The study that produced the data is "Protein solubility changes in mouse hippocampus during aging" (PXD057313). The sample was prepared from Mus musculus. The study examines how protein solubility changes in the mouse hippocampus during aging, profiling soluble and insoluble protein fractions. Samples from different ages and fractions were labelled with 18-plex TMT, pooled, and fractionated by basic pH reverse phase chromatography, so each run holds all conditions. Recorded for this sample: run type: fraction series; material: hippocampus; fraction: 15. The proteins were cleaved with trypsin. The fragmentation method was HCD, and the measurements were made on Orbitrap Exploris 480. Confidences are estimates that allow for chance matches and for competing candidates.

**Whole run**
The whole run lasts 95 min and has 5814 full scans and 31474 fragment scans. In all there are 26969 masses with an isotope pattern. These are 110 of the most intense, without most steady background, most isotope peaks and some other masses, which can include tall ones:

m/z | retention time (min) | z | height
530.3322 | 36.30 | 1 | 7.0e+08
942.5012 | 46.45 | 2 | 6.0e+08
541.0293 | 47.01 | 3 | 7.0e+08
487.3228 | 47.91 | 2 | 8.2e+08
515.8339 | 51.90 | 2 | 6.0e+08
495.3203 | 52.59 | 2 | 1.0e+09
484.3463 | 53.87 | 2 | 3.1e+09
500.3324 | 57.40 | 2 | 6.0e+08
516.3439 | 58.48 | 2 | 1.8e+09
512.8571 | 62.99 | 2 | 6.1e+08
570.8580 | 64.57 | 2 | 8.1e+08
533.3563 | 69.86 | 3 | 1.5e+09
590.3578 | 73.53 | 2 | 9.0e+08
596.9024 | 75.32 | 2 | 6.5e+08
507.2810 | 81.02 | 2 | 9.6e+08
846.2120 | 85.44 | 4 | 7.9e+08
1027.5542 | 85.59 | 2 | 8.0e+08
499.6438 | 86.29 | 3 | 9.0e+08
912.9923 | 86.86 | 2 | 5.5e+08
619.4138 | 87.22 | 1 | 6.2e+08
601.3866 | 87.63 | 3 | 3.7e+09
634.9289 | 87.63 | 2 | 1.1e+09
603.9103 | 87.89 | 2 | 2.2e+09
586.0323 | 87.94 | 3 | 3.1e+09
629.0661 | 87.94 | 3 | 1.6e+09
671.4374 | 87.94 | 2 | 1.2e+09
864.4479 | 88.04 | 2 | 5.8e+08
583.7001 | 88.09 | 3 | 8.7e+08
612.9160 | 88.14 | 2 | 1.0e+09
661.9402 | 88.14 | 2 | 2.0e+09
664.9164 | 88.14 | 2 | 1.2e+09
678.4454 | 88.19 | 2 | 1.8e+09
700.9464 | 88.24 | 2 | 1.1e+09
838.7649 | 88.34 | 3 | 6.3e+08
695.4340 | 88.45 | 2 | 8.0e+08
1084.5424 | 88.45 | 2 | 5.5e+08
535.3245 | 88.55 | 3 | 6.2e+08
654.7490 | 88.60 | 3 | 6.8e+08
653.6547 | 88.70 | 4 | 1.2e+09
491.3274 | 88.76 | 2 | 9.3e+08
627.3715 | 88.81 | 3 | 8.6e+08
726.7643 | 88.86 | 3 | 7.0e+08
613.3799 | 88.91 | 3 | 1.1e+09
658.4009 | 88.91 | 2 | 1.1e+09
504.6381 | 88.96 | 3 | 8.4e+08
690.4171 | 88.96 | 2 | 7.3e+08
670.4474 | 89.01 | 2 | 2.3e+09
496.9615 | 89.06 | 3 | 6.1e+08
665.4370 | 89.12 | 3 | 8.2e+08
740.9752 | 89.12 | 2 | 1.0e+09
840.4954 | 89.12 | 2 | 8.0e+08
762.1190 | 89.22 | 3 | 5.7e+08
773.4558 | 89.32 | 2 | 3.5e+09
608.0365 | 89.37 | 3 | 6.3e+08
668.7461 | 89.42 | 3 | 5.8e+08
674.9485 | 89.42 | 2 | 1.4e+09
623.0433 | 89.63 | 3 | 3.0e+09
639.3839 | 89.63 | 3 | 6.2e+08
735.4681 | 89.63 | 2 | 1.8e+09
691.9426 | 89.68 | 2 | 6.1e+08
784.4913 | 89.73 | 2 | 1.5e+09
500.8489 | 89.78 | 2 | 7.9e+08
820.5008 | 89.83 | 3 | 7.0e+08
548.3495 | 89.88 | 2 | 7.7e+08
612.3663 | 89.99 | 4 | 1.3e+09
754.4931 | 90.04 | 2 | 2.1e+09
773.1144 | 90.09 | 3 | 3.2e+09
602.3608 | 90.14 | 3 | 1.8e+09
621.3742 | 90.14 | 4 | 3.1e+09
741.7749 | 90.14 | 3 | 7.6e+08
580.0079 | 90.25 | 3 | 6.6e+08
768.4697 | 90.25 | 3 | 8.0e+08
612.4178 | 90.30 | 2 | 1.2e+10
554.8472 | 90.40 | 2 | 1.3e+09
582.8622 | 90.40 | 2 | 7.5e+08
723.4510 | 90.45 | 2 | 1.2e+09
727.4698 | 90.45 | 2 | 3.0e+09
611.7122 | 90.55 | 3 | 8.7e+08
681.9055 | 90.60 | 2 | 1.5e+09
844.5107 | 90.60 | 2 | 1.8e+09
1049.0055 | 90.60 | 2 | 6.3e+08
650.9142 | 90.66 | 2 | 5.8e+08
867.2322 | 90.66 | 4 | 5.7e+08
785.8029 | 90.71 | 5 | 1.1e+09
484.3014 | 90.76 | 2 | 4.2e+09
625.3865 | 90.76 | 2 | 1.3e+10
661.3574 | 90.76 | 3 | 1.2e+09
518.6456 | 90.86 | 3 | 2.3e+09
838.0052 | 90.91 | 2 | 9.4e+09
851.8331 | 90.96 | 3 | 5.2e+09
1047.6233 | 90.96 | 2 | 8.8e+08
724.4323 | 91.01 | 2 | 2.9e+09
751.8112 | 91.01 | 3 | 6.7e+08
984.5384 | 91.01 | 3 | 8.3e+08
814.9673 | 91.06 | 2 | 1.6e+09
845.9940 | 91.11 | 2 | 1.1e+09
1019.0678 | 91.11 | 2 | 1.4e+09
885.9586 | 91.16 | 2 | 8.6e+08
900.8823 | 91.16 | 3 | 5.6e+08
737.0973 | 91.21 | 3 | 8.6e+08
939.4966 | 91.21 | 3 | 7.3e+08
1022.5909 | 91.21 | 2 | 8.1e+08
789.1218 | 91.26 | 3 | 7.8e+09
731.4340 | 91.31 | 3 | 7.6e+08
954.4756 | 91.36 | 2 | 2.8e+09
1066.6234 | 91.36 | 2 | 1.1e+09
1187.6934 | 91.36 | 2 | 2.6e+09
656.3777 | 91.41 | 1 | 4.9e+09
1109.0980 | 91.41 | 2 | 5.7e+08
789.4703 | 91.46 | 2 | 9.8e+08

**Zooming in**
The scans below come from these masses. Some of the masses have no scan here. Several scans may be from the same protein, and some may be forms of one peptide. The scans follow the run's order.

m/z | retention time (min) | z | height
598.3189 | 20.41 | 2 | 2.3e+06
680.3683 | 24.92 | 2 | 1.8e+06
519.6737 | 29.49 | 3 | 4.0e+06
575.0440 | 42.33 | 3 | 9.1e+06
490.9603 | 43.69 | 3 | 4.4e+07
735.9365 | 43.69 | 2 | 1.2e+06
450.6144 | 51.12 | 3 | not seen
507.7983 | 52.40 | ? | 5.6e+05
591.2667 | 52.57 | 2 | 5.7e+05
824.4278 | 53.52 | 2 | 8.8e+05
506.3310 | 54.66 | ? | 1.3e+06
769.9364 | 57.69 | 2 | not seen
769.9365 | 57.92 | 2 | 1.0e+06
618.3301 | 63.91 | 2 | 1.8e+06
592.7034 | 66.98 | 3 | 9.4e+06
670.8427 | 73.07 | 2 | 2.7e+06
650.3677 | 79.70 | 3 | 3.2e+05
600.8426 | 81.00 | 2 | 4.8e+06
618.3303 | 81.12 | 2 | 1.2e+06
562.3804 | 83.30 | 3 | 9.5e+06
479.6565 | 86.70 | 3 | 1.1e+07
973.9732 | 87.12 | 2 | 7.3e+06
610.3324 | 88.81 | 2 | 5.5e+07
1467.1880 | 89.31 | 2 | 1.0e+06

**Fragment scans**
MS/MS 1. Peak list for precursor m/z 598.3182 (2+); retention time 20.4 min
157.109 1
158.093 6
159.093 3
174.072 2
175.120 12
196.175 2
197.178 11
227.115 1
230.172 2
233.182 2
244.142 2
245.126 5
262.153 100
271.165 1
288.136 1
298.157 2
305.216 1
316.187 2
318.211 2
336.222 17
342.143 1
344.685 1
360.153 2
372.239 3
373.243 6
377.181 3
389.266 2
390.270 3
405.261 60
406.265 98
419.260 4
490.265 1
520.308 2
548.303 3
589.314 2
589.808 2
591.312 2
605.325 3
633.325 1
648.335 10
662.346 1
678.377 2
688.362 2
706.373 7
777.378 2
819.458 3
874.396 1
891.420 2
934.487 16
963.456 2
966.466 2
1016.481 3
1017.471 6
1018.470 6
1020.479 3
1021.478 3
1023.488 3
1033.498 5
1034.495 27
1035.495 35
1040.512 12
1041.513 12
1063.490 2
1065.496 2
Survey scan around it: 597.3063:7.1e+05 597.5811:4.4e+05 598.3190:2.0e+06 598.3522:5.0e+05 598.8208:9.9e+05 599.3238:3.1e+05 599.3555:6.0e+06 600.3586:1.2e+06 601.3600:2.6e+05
Labelled peaks: y2 262.15, b6 934.49, y1 175.12, y6 648.34, b4 706.37, y1-NH3 158.09, y2-NH3 245.13, b1 419.26, b2 548.30, b3 605.33, b5 819.46, y3 377.18, y3-NH3 360.15, y7 777.38, b4-H2O 688.36, a4 678.38, y5 591.31, precursor-H2O(2+) 589.31, a2 520.31, y2-H2O 244.14, precursor-NH3(2+) 589.81, y4 490.27, y1-H2O 157.11, intact tag 305.22
Assignment: (tmtpro)-NEGTLDSR [confident]

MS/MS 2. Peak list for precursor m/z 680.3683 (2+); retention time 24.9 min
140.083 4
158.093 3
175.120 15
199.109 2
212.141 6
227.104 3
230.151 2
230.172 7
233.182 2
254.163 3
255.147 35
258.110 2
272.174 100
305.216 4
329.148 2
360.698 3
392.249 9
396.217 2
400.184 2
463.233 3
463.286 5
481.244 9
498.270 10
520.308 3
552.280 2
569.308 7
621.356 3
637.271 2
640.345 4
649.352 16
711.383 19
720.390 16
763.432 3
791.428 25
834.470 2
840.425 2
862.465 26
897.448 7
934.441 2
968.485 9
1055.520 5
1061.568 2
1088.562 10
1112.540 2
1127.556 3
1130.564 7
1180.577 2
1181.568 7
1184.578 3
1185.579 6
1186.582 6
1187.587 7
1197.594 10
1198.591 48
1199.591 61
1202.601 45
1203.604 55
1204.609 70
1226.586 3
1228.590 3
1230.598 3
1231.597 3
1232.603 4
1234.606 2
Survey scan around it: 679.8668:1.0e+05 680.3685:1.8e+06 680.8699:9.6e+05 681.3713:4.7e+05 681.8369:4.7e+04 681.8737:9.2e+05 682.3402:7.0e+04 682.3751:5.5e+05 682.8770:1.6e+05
Labelled peaks: y2 272.17, y2-NH3 255.15, b7 862.47, b6 791.43, y7 711.38, b4 649.35, b5 720.39, y1 175.12, b9 1088.56, y4 498.27, b1 392.25, y10 968.49, y4-NH3 481.24, y9 897.45, y5 569.31, b2 463.29, y6 640.35, intact tag 305.22, a4 621.36, a6 763.43, y1-NH3 158.09, b3 520.31, y2-H2O 254.16, internal-PE 227.10, a7 834.47, internal-AGE 258.11, internal-PE-CO 199.11, y8 840.43, y5-NH3 552.28, internal-AGEA 329.15
Assignment: (tmtpro)-SAGEAAAPEPR [confident]

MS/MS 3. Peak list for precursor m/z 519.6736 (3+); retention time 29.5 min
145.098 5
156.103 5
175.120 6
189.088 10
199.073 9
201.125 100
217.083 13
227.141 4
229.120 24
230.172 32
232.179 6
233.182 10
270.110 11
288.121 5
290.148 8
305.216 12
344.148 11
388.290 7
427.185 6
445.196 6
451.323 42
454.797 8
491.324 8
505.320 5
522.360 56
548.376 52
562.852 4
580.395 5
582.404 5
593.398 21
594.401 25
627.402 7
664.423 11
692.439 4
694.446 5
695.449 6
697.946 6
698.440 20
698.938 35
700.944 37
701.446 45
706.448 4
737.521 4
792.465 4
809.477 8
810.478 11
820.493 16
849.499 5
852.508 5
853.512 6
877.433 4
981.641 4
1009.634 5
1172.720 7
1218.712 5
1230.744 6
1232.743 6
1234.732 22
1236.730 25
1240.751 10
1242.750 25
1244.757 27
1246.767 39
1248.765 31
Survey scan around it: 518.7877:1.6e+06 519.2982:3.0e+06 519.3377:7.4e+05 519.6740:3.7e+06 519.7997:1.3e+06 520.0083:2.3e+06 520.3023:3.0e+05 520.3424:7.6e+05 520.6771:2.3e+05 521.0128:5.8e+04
Labelled peaks: y2 548.38, y1 451.32, y6 820.49, intact tag 305.22, b4(2+) 454.80, b5 1009.63, b5(2+) 505.32, a5 981.64, b1 737.52, y4 706.45
Assignment: (tmtpro)-K(tmtpro)GGGTPK(tmtpro) [probable]

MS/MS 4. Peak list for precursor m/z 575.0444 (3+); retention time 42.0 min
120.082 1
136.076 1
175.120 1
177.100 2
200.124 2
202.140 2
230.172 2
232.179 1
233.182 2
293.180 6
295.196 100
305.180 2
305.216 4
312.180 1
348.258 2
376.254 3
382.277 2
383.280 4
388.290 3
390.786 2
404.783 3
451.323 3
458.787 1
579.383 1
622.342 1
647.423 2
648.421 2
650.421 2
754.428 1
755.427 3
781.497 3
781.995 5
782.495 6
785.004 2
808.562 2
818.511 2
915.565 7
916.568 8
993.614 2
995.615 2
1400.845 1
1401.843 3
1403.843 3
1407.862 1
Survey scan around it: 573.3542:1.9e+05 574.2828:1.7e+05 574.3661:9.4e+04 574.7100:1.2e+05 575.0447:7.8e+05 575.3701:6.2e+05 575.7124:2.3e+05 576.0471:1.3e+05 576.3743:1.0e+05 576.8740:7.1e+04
Labelled peaks: y6 M+1 916.57, y6 915.57, intact tag 305.22, b2(2+) 404.78, y1 451.32, b1 376.25, y3 650.42, y5 818.51, b2 808.56, a1 348.26, y2 579.38
Assignment: (tmtpro)-AK(tmtpro)PPAAQK(tmtpro) [probable]

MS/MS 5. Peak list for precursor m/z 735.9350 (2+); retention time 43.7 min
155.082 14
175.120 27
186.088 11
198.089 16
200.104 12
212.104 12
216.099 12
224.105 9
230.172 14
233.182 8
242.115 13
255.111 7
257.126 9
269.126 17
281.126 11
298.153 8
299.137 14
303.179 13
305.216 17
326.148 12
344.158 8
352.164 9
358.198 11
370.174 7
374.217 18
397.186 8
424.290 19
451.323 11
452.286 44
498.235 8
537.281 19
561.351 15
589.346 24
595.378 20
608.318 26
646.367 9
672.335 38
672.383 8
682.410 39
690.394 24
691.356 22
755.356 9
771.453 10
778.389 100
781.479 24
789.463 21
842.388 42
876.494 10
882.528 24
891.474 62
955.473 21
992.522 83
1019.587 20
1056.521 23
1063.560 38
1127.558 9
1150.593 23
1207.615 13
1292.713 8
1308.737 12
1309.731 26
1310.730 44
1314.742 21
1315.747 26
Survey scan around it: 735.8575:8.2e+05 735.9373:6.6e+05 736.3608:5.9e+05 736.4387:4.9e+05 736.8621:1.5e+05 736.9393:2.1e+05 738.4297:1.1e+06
Labelled peaks: b1 452.29, y4 682.41, y5 781.48, b3 690.39, y6 882.53, b2 589.35, b4 789.46, y3 595.38, y7 1019.59, a1 424.29, intact tag 305.22, a2 561.35, y1 451.32, b5 876.49, b4-H2O 771.45, b3-H2O 672.38
Assignment: (tmtpro)-FHTVSGSK(tmtpro) [confident]

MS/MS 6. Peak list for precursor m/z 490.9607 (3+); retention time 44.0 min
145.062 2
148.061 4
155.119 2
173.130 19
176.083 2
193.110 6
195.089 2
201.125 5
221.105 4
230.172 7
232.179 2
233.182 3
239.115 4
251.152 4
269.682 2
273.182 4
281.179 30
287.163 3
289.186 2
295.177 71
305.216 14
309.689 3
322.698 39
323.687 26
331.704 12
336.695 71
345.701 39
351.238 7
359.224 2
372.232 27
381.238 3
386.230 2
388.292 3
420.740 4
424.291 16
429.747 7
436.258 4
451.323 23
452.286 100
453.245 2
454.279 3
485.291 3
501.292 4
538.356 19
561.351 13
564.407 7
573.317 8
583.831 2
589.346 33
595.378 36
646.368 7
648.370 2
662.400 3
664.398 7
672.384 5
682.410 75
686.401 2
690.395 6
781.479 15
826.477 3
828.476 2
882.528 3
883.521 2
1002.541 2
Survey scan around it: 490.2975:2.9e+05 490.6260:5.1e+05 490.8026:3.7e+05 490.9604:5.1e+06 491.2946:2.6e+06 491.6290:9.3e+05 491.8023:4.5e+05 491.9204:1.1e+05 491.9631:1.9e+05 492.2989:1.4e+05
Same neutral mass as scan 5, at another charge and at about the same time. Recurring here: scan 5's b1, b2, b3, y1, y3, y4, y5 and y6.
Labelled peaks: b1 452.29, y4 682.41, b2(2+) 295.18, b3-H2O(2+) 336.70, b3(2+) 345.70, y3 595.38, b2 589.35, y1 451.32, internal-TV-CO 173.13, y2 538.36, a1 424.29, y5 781.48, intact tag 305.22, a2 561.35, b5-H2O(2+) 429.75, y4-H2O 664.40, b3 690.40, internal-TV 201.13, b3-H2O 672.38, internal-HT-H2O 221.11, internal-HT 239.12, y7-H2O(2+) 501.29, y6 882.53, a3 662.40, y3-H2O(2+) 289.19, y2(2+) 269.68, b4-H2O(2+) 386.23, internal-SG 145.06, b7-H2O 1002.54
Assignment: (tmtpro)-FHTVSGSK(tmtpro) [confident]

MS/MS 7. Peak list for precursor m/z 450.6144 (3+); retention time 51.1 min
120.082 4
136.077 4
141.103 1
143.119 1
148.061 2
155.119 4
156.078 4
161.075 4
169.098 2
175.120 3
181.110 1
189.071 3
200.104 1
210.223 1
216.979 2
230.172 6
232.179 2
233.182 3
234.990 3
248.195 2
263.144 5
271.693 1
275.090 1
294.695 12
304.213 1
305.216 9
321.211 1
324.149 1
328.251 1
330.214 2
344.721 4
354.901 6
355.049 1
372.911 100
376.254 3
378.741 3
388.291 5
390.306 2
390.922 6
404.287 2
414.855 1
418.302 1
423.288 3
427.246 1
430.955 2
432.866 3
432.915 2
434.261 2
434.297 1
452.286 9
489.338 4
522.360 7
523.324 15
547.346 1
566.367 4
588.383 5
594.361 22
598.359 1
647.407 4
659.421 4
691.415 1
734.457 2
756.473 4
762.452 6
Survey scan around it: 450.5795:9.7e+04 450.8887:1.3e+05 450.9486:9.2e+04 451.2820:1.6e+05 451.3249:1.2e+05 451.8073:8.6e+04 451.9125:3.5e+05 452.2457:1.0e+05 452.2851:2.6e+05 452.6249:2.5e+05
Labelled peaks: b3 594.36, b2 523.32, y2(2+) 294.70, b1 452.29, intact tag 305.22, b5 762.45, y2 588.38, y4 756.47, y3 659.42, a3 566.37, imm. F 120.08, y4(2+) 378.74, y3(2+) 330.21, a5 734.46, y1-NH3 434.30, b4 691.42
Assignment: (tmtpro)-FAAPAHK(tmtpro) [probable]

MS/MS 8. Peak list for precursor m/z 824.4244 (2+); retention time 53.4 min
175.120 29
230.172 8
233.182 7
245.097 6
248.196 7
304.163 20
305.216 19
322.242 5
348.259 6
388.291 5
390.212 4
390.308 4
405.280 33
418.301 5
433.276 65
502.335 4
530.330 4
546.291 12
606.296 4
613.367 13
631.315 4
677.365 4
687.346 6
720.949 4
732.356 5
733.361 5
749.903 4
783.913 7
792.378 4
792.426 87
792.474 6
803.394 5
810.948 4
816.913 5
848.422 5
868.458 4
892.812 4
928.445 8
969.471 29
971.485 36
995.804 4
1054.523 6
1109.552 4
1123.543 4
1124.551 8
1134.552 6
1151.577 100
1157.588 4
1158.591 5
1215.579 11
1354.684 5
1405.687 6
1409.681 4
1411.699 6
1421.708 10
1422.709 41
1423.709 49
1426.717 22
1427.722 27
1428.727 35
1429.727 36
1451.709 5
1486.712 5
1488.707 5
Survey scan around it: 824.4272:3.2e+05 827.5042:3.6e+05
Labelled peaks: y11-CH4SO 1151.58, precursor-CH4SO(2+) 792.43, b1 433.28, y9 971.49, a1 405.28, y1 175.12, y2 304.16, intact tag 305.22, b3-CH4SO 613.37, y4 546.29, y11 1215.58, y10-CH4SO 1054.52, y7 803.39, y6 732.36, a2 502.34, b3 677.37, b2 530.33
Assignment: (tmtpro)-QPM(ox)PAAGELEER [confident]

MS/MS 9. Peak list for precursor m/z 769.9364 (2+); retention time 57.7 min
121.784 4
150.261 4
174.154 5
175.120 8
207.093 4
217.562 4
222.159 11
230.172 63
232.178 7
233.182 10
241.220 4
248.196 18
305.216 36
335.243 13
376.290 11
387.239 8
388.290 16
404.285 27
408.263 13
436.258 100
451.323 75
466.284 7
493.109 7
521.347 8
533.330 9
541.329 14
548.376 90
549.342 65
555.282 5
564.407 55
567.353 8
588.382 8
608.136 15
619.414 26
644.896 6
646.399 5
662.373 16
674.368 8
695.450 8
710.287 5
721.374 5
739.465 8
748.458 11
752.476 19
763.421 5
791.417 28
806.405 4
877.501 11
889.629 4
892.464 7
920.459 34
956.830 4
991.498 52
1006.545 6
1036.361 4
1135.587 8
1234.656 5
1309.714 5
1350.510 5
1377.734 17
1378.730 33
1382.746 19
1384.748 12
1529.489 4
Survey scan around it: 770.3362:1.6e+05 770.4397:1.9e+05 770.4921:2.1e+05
Labelled peaks: y2 548.38, y1 451.32, b6 991.50, intact tag 305.22, b5 920.46, b4 791.42, b1 404.29, y3 619.41, b3 662.37, y4 748.46, y5 877.50, a1 376.29, b2 533.33, y7 1135.59, a5 892.46, y6 1006.55, a4 763.42
Assignment: (tmtpro)-VEEEEAPK(tmtpro) [confident]

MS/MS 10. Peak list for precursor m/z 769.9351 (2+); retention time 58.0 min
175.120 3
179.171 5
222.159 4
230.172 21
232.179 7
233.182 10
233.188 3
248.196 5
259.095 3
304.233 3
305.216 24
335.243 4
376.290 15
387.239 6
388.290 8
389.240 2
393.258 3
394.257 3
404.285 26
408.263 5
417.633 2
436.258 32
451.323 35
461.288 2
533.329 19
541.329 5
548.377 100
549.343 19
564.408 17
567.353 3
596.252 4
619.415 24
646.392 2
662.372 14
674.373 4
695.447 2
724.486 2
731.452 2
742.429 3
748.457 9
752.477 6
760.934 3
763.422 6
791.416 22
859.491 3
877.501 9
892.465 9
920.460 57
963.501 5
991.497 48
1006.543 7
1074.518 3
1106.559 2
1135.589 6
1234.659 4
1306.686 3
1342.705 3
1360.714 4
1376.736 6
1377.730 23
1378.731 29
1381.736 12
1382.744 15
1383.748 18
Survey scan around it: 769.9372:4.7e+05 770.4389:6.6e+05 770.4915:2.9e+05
The same precursor as scan 9 and at about the same time. Shared peaks include that scan's b6, y1, y2, y3, y4, y5, y6 and y7.
Labelled peaks: y2 548.38, b5 920.46, b6 991.50, y1 451.32, b1 404.29, y3 619.42, intact tag 305.22, b4 791.42, b2 533.33, a1 376.29, b3 662.37, y4 748.46, y5 877.50, a5 892.47, y6 1006.54, a4 763.42, y7 1135.59, a6 963.50, y5-H2O 859.49, internal-EE 259.10, precursor-H2O(2+) 760.93
Assignment: (tmtpro)-VEEEEAPK(tmtpro) [confident]

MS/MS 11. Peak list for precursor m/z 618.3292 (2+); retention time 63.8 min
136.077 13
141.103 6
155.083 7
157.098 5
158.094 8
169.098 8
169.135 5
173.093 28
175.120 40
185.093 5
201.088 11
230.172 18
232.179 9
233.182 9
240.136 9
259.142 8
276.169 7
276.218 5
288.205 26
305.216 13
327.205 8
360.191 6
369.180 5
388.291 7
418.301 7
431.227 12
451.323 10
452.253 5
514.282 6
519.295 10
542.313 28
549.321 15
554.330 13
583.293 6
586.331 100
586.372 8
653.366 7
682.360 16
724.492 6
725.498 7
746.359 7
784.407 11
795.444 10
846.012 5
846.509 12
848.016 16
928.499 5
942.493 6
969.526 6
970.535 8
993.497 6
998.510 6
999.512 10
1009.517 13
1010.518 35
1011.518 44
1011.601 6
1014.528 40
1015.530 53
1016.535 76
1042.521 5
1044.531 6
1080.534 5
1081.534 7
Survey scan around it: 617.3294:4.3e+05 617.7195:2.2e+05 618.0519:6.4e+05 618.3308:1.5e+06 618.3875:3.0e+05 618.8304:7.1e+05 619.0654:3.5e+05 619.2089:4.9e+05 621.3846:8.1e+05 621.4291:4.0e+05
Labelled peaks: precursor-CH4SO(2+) 586.33, y1 175.12, b3-CH4SO 682.36, imm. Y 136.08, intact tag 305.22, y6 784.41, b2-CH4SO 519.30, b4-CH4SO 795.44, y2-NH3 259.14, y1-NH3 158.09, y5 653.37, b3 746.36, y2 276.17, y3-NH3 360.19, b2 583.29, b1 452.25
Assignment: (tmtpro)-M(ox)MYLTTR [probable]

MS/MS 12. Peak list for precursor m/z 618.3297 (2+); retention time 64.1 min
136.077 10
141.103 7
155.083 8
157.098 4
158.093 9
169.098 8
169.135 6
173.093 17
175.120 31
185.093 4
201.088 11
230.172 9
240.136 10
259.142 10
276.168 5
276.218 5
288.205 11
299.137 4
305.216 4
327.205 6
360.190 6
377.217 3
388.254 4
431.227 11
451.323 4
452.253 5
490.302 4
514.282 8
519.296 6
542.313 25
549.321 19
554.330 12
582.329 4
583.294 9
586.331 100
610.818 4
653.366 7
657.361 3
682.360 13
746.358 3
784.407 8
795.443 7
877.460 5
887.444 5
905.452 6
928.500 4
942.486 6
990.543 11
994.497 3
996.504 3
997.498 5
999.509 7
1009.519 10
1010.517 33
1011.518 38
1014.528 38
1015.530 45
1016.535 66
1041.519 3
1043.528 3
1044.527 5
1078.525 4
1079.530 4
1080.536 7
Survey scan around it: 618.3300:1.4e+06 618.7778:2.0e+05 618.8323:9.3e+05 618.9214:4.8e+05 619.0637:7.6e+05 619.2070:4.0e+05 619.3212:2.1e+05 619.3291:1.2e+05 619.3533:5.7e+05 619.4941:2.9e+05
The same precursor as scan 11 and at about the same time. The peaks in common include that scan's b1, b2, b3, y1, y2, y5 and y6.
Labelled peaks: precursor-CH4SO(2+) 586.33, y1 175.12, b3-CH4SO 682.36, y2-NH3 259.14, imm. Y 136.08, y1-NH3 158.09, b2 583.29, y6 784.41, b4-CH4SO 795.44, y5 653.37, y3-NH3 360.19, b2-CH4SO 519.30, b5-H2O 942.49, b1 452.25, y2 276.17, intact tag 305.22, y4 490.30, b6-H2O 1043.53, y3 377.22, b3 746.36
Assignment: (tmtpro)-M(ox)MYLTTR [confident]

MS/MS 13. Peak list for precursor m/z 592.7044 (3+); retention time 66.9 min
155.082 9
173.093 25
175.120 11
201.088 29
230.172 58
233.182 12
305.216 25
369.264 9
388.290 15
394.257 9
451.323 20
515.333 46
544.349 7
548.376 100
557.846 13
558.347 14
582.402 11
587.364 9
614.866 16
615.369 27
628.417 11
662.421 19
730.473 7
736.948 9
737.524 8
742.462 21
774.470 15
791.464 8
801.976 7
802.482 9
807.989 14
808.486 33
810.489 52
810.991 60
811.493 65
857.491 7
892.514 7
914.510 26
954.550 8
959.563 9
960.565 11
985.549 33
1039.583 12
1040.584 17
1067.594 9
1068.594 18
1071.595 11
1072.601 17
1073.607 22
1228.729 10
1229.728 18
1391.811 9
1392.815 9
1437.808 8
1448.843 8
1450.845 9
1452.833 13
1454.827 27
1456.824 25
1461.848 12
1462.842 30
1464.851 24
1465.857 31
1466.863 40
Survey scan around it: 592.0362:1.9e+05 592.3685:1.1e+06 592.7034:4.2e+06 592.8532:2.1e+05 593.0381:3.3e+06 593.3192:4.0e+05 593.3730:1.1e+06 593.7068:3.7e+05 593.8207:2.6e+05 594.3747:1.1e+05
Labelled peaks: y2 548.38, intact tag 305.22, y1 451.32, y3 662.42, b5(2+) 614.87, b4(2+) M+1 558.35, b4(2+) 557.85, y6 1039.58, b5 1228.73, b1(2+) 369.26, b1 737.52, y4 791.46, y5 892.51
Assignment: (tmtpro)-K(tmtpro)FTENPK(tmtpro) [confident]

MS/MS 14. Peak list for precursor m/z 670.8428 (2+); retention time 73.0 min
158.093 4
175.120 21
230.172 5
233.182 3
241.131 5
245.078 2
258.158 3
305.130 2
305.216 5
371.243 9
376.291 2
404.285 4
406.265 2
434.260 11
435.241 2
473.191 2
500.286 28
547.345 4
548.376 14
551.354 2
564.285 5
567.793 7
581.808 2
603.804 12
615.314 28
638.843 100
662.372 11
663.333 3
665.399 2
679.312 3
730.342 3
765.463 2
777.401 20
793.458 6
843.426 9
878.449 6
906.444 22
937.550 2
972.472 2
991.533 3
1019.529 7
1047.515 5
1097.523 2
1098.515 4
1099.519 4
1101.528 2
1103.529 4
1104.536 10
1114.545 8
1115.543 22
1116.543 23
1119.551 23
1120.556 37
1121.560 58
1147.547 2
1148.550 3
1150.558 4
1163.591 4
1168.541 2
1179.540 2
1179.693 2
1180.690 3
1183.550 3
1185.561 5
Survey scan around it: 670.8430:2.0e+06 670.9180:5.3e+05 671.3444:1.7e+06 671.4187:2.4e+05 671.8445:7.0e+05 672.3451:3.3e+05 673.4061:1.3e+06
Labelled peaks: precursor-CH4SO(2+) 638.84, y4-CH4SO 500.29, y5-CH4SO 615.31, b5 906.44, y1 175.12, b4 777.40, b3 662.37, b1 434.26, y3-CH4SO 371.24, y7-CH4SO 843.43, b6 1019.53, a5 878.45, y4 564.29, intact tag 305.22, y1-NH3 158.09, b2 547.35, b7-H2O 1148.55, y2-CH4SO 258.16, a6 991.53, y5 679.31, y6-CH4SO 730.34, y3 435.24, y2-NH3 305.13, a1 406.27
Assignment: (tmtpro)-ELDDELM(ox)R [confident]

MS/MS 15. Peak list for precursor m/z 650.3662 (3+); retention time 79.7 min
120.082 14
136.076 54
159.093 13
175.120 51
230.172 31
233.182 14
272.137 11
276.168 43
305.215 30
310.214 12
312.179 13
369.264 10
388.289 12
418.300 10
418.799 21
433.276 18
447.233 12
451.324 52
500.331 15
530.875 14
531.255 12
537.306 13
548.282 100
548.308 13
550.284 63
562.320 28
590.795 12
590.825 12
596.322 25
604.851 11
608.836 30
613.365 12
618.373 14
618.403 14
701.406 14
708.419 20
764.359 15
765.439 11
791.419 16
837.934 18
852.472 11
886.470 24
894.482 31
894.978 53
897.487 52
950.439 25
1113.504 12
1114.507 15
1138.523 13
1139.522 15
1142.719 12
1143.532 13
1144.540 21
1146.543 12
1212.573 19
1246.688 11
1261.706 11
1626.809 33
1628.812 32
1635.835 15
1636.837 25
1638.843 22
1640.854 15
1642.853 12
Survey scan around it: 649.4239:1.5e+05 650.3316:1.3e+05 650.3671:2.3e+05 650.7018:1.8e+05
Labelled peaks: y5 548.28, imm. Y 136.08, y1 175.12, intact tag 305.22, y8 950.44, b2(2+) 418.80, y10 1212.57, b3(2+) 500.33, y9 M+1 1114.51, y7 764.36, b6(2+) 701.41, imm. W 159.09, y5-NH3 531.26, y4 447.23, y9 1113.50, y2-NH3 272.14, b1(2+) 369.26
Assignment: (tmtpro)-K(tmtpro)VYWTDTGTNR [confident]

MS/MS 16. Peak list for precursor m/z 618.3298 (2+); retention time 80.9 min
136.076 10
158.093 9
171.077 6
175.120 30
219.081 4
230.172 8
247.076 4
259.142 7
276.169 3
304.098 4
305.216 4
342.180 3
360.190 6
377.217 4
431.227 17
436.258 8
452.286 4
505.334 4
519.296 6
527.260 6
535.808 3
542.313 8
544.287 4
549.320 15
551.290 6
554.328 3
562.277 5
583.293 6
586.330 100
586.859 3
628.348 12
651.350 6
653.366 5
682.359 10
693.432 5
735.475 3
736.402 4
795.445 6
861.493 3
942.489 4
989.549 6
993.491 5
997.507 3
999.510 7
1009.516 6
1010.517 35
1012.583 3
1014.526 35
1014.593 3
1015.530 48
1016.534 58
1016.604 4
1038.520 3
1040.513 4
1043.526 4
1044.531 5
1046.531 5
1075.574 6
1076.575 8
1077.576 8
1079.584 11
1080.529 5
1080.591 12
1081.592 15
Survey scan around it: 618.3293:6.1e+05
The same precursor as scan 12, but 17 min later. A modification may sit on another residue here, which would move the fragments between the two sites. The peaks in common include that scan's b2, y1, y2, y3 and y5.
Labelled peaks: precursor-CH4SO(2+) 586.33, y1 175.12, imm. Y 136.08, b3-CH4SO 682.36, y1-NH3 158.09, b1 436.26, y2-NH3 259.14, b2-CH4SO 519.30, b2 583.29, y3-NH3 360.19, b4-CH4SO 795.45, y5 653.37, b6-H2O M+1 1044.53, intact tag 305.22, y6-CH4SO 736.40, b5-H2O 942.49, b6-H2O 1043.53, y3 377.22, y2 276.17
Assignment: (tmtpro)-MM(ox)YLTTR [probable]

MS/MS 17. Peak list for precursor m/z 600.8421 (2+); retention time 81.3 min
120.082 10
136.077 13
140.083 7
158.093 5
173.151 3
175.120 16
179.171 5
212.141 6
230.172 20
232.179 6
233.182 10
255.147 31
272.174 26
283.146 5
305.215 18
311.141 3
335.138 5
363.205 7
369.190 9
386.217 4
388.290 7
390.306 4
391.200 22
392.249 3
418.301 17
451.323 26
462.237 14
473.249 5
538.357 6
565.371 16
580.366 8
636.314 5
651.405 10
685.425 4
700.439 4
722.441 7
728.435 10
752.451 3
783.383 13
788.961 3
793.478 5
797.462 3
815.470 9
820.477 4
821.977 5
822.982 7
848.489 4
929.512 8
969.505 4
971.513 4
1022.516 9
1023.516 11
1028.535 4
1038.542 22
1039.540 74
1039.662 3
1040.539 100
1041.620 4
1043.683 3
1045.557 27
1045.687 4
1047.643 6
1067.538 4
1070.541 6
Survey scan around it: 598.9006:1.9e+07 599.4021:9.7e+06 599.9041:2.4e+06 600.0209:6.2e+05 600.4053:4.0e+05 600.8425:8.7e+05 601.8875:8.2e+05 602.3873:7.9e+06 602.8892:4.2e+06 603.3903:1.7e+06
Labelled peaks: y2-NH3 255.15, y2 272.17, intact tag 305.22, b1 418.30, y1 175.12, b2 565.37, y6 783.38, imm. Y 136.08, imm. F 120.08, b3 728.44, y3-NH3 369.19, b4 815.47, b5 929.51, y5 636.31, y1-NH3 158.09, y4 473.25, y3 386.22, a1 390.31, a3 700.44, b4-H2O 797.46
Assignment: (tmtpro)-LFYSNPR [confident]

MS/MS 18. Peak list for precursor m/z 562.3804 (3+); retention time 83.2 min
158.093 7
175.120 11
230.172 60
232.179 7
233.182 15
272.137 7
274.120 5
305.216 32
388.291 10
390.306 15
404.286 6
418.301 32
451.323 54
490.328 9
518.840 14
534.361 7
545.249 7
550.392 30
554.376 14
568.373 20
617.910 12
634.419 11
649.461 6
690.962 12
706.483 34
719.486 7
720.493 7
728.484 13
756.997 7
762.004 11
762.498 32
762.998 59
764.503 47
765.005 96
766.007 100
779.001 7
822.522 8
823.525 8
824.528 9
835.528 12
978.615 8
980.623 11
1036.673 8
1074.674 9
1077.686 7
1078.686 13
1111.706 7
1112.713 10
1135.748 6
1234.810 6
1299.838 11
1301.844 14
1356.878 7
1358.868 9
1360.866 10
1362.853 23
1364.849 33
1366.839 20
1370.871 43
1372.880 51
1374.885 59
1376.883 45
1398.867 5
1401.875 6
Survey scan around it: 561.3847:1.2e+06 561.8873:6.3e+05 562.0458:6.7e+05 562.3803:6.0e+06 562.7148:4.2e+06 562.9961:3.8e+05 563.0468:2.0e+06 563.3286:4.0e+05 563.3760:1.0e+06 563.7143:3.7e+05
Labelled peaks: y1 451.32, y4 706.48, intact tag 305.22, b1 418.30, y2 550.39, b5(2+) 568.37, a1 390.31, b4(2+) 518.84, b6(2+) 617.91, y5 835.53, y6(2+) 634.42, b3(2+) 490.33, b4 1036.67, y3 649.46, b6 1234.81, b5 1135.75
Assignment: (tmtpro)-IK(tmtpro)EGVVK(tmtpro) [confident]

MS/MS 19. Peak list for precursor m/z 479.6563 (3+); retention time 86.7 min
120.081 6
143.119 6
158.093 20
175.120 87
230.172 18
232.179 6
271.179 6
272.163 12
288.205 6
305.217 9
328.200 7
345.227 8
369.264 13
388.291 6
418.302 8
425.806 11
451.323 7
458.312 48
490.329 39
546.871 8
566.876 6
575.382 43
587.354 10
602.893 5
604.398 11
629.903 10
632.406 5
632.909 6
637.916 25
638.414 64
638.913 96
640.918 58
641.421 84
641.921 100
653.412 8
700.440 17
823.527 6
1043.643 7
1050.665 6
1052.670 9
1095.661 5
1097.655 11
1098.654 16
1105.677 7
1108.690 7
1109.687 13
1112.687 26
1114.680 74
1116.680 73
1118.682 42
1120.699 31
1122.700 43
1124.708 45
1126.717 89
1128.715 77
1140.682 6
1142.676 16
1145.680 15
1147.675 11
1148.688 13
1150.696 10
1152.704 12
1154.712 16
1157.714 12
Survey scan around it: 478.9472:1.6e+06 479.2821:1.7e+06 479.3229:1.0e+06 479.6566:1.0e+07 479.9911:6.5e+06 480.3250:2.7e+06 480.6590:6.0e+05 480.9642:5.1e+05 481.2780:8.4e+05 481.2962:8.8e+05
Labelled peaks: y1 175.12, y4 458.31, b5(2+) 575.38, b3(2+) 490.33, y1-NH3 158.09, y6 700.44, b1(2+) 369.26, b2(2+) 425.81, y5 587.35, intact tag 305.22, y3 345.23, b4(2+) 546.87, y3-NH3 328.20, y2-NH3 271.18, y2 288.21
Assignment: (tmtpro)-K(tmtpro)IEIGIR [confident]

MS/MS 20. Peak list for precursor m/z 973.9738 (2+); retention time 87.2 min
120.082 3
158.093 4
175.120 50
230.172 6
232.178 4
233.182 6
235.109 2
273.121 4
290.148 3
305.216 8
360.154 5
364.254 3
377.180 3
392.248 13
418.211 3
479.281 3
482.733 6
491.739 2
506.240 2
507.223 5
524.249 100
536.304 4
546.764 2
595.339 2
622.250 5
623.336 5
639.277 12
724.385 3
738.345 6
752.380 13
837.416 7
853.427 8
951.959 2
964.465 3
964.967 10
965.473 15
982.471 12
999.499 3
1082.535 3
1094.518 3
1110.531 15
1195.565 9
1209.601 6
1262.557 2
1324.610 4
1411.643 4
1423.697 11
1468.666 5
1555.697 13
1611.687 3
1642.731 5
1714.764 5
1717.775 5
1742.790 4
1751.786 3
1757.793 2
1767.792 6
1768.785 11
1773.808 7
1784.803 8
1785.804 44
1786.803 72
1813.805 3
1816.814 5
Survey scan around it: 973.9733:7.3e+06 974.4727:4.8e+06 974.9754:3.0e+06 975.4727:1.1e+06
Labelled peaks: y4 524.25, y1 175.12, y8 965.47, b8 1110.53, b1 392.25, y14 1555.70, b5 752.38, b7 982.47, y5 639.28, b11 1423.70, precursor-H2O(2+) 964.97, y10 1195.57, intact tag 305.22, b6 853.43, y7 837.42, b9 1209.60, y6 738.35, b4 623.34, y3-NH3 360.15, y13 1468.67, y5-NH3 622.25, y4-NH3 507.22, y1-NH3 158.09, b3 536.30, y2-NH3 273.12, y11 1324.61, y12 1411.64, a1 364.25, y3 377.18, imm. F 120.08, b2 479.28, y9 1094.52, a8 1082.54, b7-H2O 964.47, y2 290.15, a5 724.39, y4-H2O 506.24, internal-FS 235.11, a4 595.34
Assignment: (tmtpro)-SSGSETEQVVDFSDR [confident]

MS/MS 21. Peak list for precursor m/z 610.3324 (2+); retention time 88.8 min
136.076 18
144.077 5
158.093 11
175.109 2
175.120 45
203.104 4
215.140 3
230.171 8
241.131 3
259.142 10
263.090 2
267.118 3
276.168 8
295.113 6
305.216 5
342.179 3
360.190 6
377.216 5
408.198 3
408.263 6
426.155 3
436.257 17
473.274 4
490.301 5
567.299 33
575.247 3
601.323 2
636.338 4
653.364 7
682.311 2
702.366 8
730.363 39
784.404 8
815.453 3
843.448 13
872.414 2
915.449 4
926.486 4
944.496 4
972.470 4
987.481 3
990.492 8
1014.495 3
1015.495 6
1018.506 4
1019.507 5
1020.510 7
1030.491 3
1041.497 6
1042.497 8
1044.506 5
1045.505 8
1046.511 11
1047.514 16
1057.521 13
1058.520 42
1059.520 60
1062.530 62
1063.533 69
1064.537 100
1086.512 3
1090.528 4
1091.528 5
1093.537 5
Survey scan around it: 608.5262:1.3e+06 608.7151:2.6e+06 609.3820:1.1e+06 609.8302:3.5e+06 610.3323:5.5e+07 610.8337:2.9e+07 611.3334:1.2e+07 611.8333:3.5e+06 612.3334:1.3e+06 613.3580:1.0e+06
Relative to scan 11, the neutral mass is about 15.99 Da lighter. The peaks in common include scan 11's y1, y2, y5 and y6. Shifted by that mass: that scan's b1 to 436.26, b2 to 567.30, b3 to 730.36.
Labelled peaks: y1 175.12, b3 730.36, b2 567.30, imm. Y 136.08, b1 436.26, b4 843.45, y1-NH3 158.09, y2-NH3 259.14, a3 702.37, y2 276.17, y6 784.40, y5 653.36, y3-NH3 360.19, a1 408.26, y3 377.22, y4 490.30, intact tag 305.22, b5 944.50, y5-NH3 636.34, y4-NH3 473.27, b5-H2O 926.49, internal-MYL 408.20, a4 815.45, precursor-H2O(2+) 601.32
Assignment: (tmtpro)-MMYLTTR [confident]

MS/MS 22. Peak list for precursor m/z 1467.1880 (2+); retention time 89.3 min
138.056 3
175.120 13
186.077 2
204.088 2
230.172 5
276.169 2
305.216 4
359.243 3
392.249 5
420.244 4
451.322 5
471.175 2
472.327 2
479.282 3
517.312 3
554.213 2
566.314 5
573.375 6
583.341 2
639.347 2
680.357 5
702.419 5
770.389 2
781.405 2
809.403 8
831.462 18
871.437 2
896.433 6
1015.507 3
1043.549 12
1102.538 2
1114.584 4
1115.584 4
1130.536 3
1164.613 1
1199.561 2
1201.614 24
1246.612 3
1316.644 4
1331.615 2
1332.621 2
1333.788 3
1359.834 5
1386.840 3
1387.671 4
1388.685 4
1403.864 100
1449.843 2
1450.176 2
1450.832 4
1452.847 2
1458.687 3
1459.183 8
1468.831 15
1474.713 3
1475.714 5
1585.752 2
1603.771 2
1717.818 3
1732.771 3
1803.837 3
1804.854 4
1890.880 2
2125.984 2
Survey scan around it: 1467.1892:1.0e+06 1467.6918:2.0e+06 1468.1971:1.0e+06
Labelled peaks: y11 1201.61, y7 831.46, y1 175.12, y9 1043.55, precursor-NH3(2+) M+1 1459.18, b5 809.40, b6 896.43, y5 573.38, b3 566.31, y14 M+1 1475.71, b1 392.25, b4 680.36, y6 702.42, intact tag 305.22, y10 M+1 1115.58, y13 M+1 1388.69, y12 1316.64, y10 1114.58, y13 1387.67, y17 M+1 1804.85, y14 1474.71, y3 359.24, b8 1130.54, b2 479.28, y17 1803.84, b14 1732.77, precursor-NH3(2+) 1458.69, internal-PDEE 471.18, y15-NH3 1585.75, y18 1890.88, a5 781.41, b10 M+1 1332.62, a8 1102.54, y4 472.33, b10 1331.62, b9-H2O 1199.56
Assignment: (tmtpro)-SSSNESFSSNQSADSAPDEETLALR [confident]

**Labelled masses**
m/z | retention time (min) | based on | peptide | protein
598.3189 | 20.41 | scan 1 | (tmtpro)-NEGTLDSR | Cdkl5
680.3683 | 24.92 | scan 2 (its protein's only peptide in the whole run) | (tmtpro)-SAGEAAAPEPR | Wfs1 (rests on one peptide)
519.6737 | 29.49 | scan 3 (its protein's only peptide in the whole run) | (tmtpro)-K(tmtpro)GGGTPK(tmtpro) | Camsap3 (or a close relative) (rests on one peptide)
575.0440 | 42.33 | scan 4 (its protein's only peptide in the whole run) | (tmtpro)-AK(tmtpro)PPAAQK(tmtpro) | Rasgef1a (rests on one peptide)
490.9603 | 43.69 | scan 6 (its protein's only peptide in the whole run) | (tmtpro)-FHTVSGSK(tmtpro) | Hnrnpab (rests on one peptide)
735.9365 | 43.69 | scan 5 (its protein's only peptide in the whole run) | (tmtpro)-FHTVSGSK(tmtpro) | Hnrnpab (rests on one peptide)
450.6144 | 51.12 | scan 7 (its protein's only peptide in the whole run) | (tmtpro)-FAAPAHK(tmtpro) | Ptprs (rests on one peptide)
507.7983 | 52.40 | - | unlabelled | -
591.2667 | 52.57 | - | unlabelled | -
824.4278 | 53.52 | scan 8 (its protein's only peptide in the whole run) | (tmtpro)-QPM(ox)PAAGELEER | Fmnl1 (rests on one peptide)
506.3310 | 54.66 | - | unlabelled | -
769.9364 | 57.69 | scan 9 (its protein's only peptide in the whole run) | (tmtpro)-VEEEEAPK(tmtpro) | Nap1l3 (rests on one peptide)
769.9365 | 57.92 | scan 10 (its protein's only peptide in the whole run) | (tmtpro)-VEEEEAPK(tmtpro) | Nap1l3 (rests on one peptide)
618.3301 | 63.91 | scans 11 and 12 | (tmtpro)-M(ox)MYLTTR | Pals2
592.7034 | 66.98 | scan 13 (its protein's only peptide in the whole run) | (tmtpro)-K(tmtpro)FTENPK(tmtpro) | Hadh (rests on one peptide)
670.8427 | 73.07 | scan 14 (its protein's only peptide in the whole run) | (tmtpro)-ELDDELM(ox)R | Crym (rests on one peptide)
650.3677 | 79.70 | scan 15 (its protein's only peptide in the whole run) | (tmtpro)-K(tmtpro)VYWTDTGTNR | Lrp4 (rests on one peptide)
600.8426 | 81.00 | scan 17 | (tmtpro)-LFYSNPR | Cdkl5
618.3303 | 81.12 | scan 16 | (tmtpro)-MM(ox)YLTTR | Pals2
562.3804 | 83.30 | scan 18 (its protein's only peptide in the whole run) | (tmtpro)-IK(tmtpro)EGVVK(tmtpro) | Akr1e2 (rests on one peptide)
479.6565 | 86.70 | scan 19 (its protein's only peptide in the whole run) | (tmtpro)-K(tmtpro)IEIGIR | Lrp1b (rests on one peptide)
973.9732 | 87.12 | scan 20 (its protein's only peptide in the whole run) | (tmtpro)-SSGSETEQVVDFSDR | Kat7 (rests on one peptide)
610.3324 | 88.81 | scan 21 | (tmtpro)-MMYLTTR | Pals2
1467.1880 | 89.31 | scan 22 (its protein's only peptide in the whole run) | (tmtpro)-SSSNESFSSNQSADSAPDEETLALR | Kiaa0513 (rests on one peptide)

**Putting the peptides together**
- Scans 1 and 17: 2 peptides of Cyclin-dependent kinase-like 5 (Cdkl5, Q3UTQ8). These scans cover residues 237-243 and 551-558 of its 938 residues.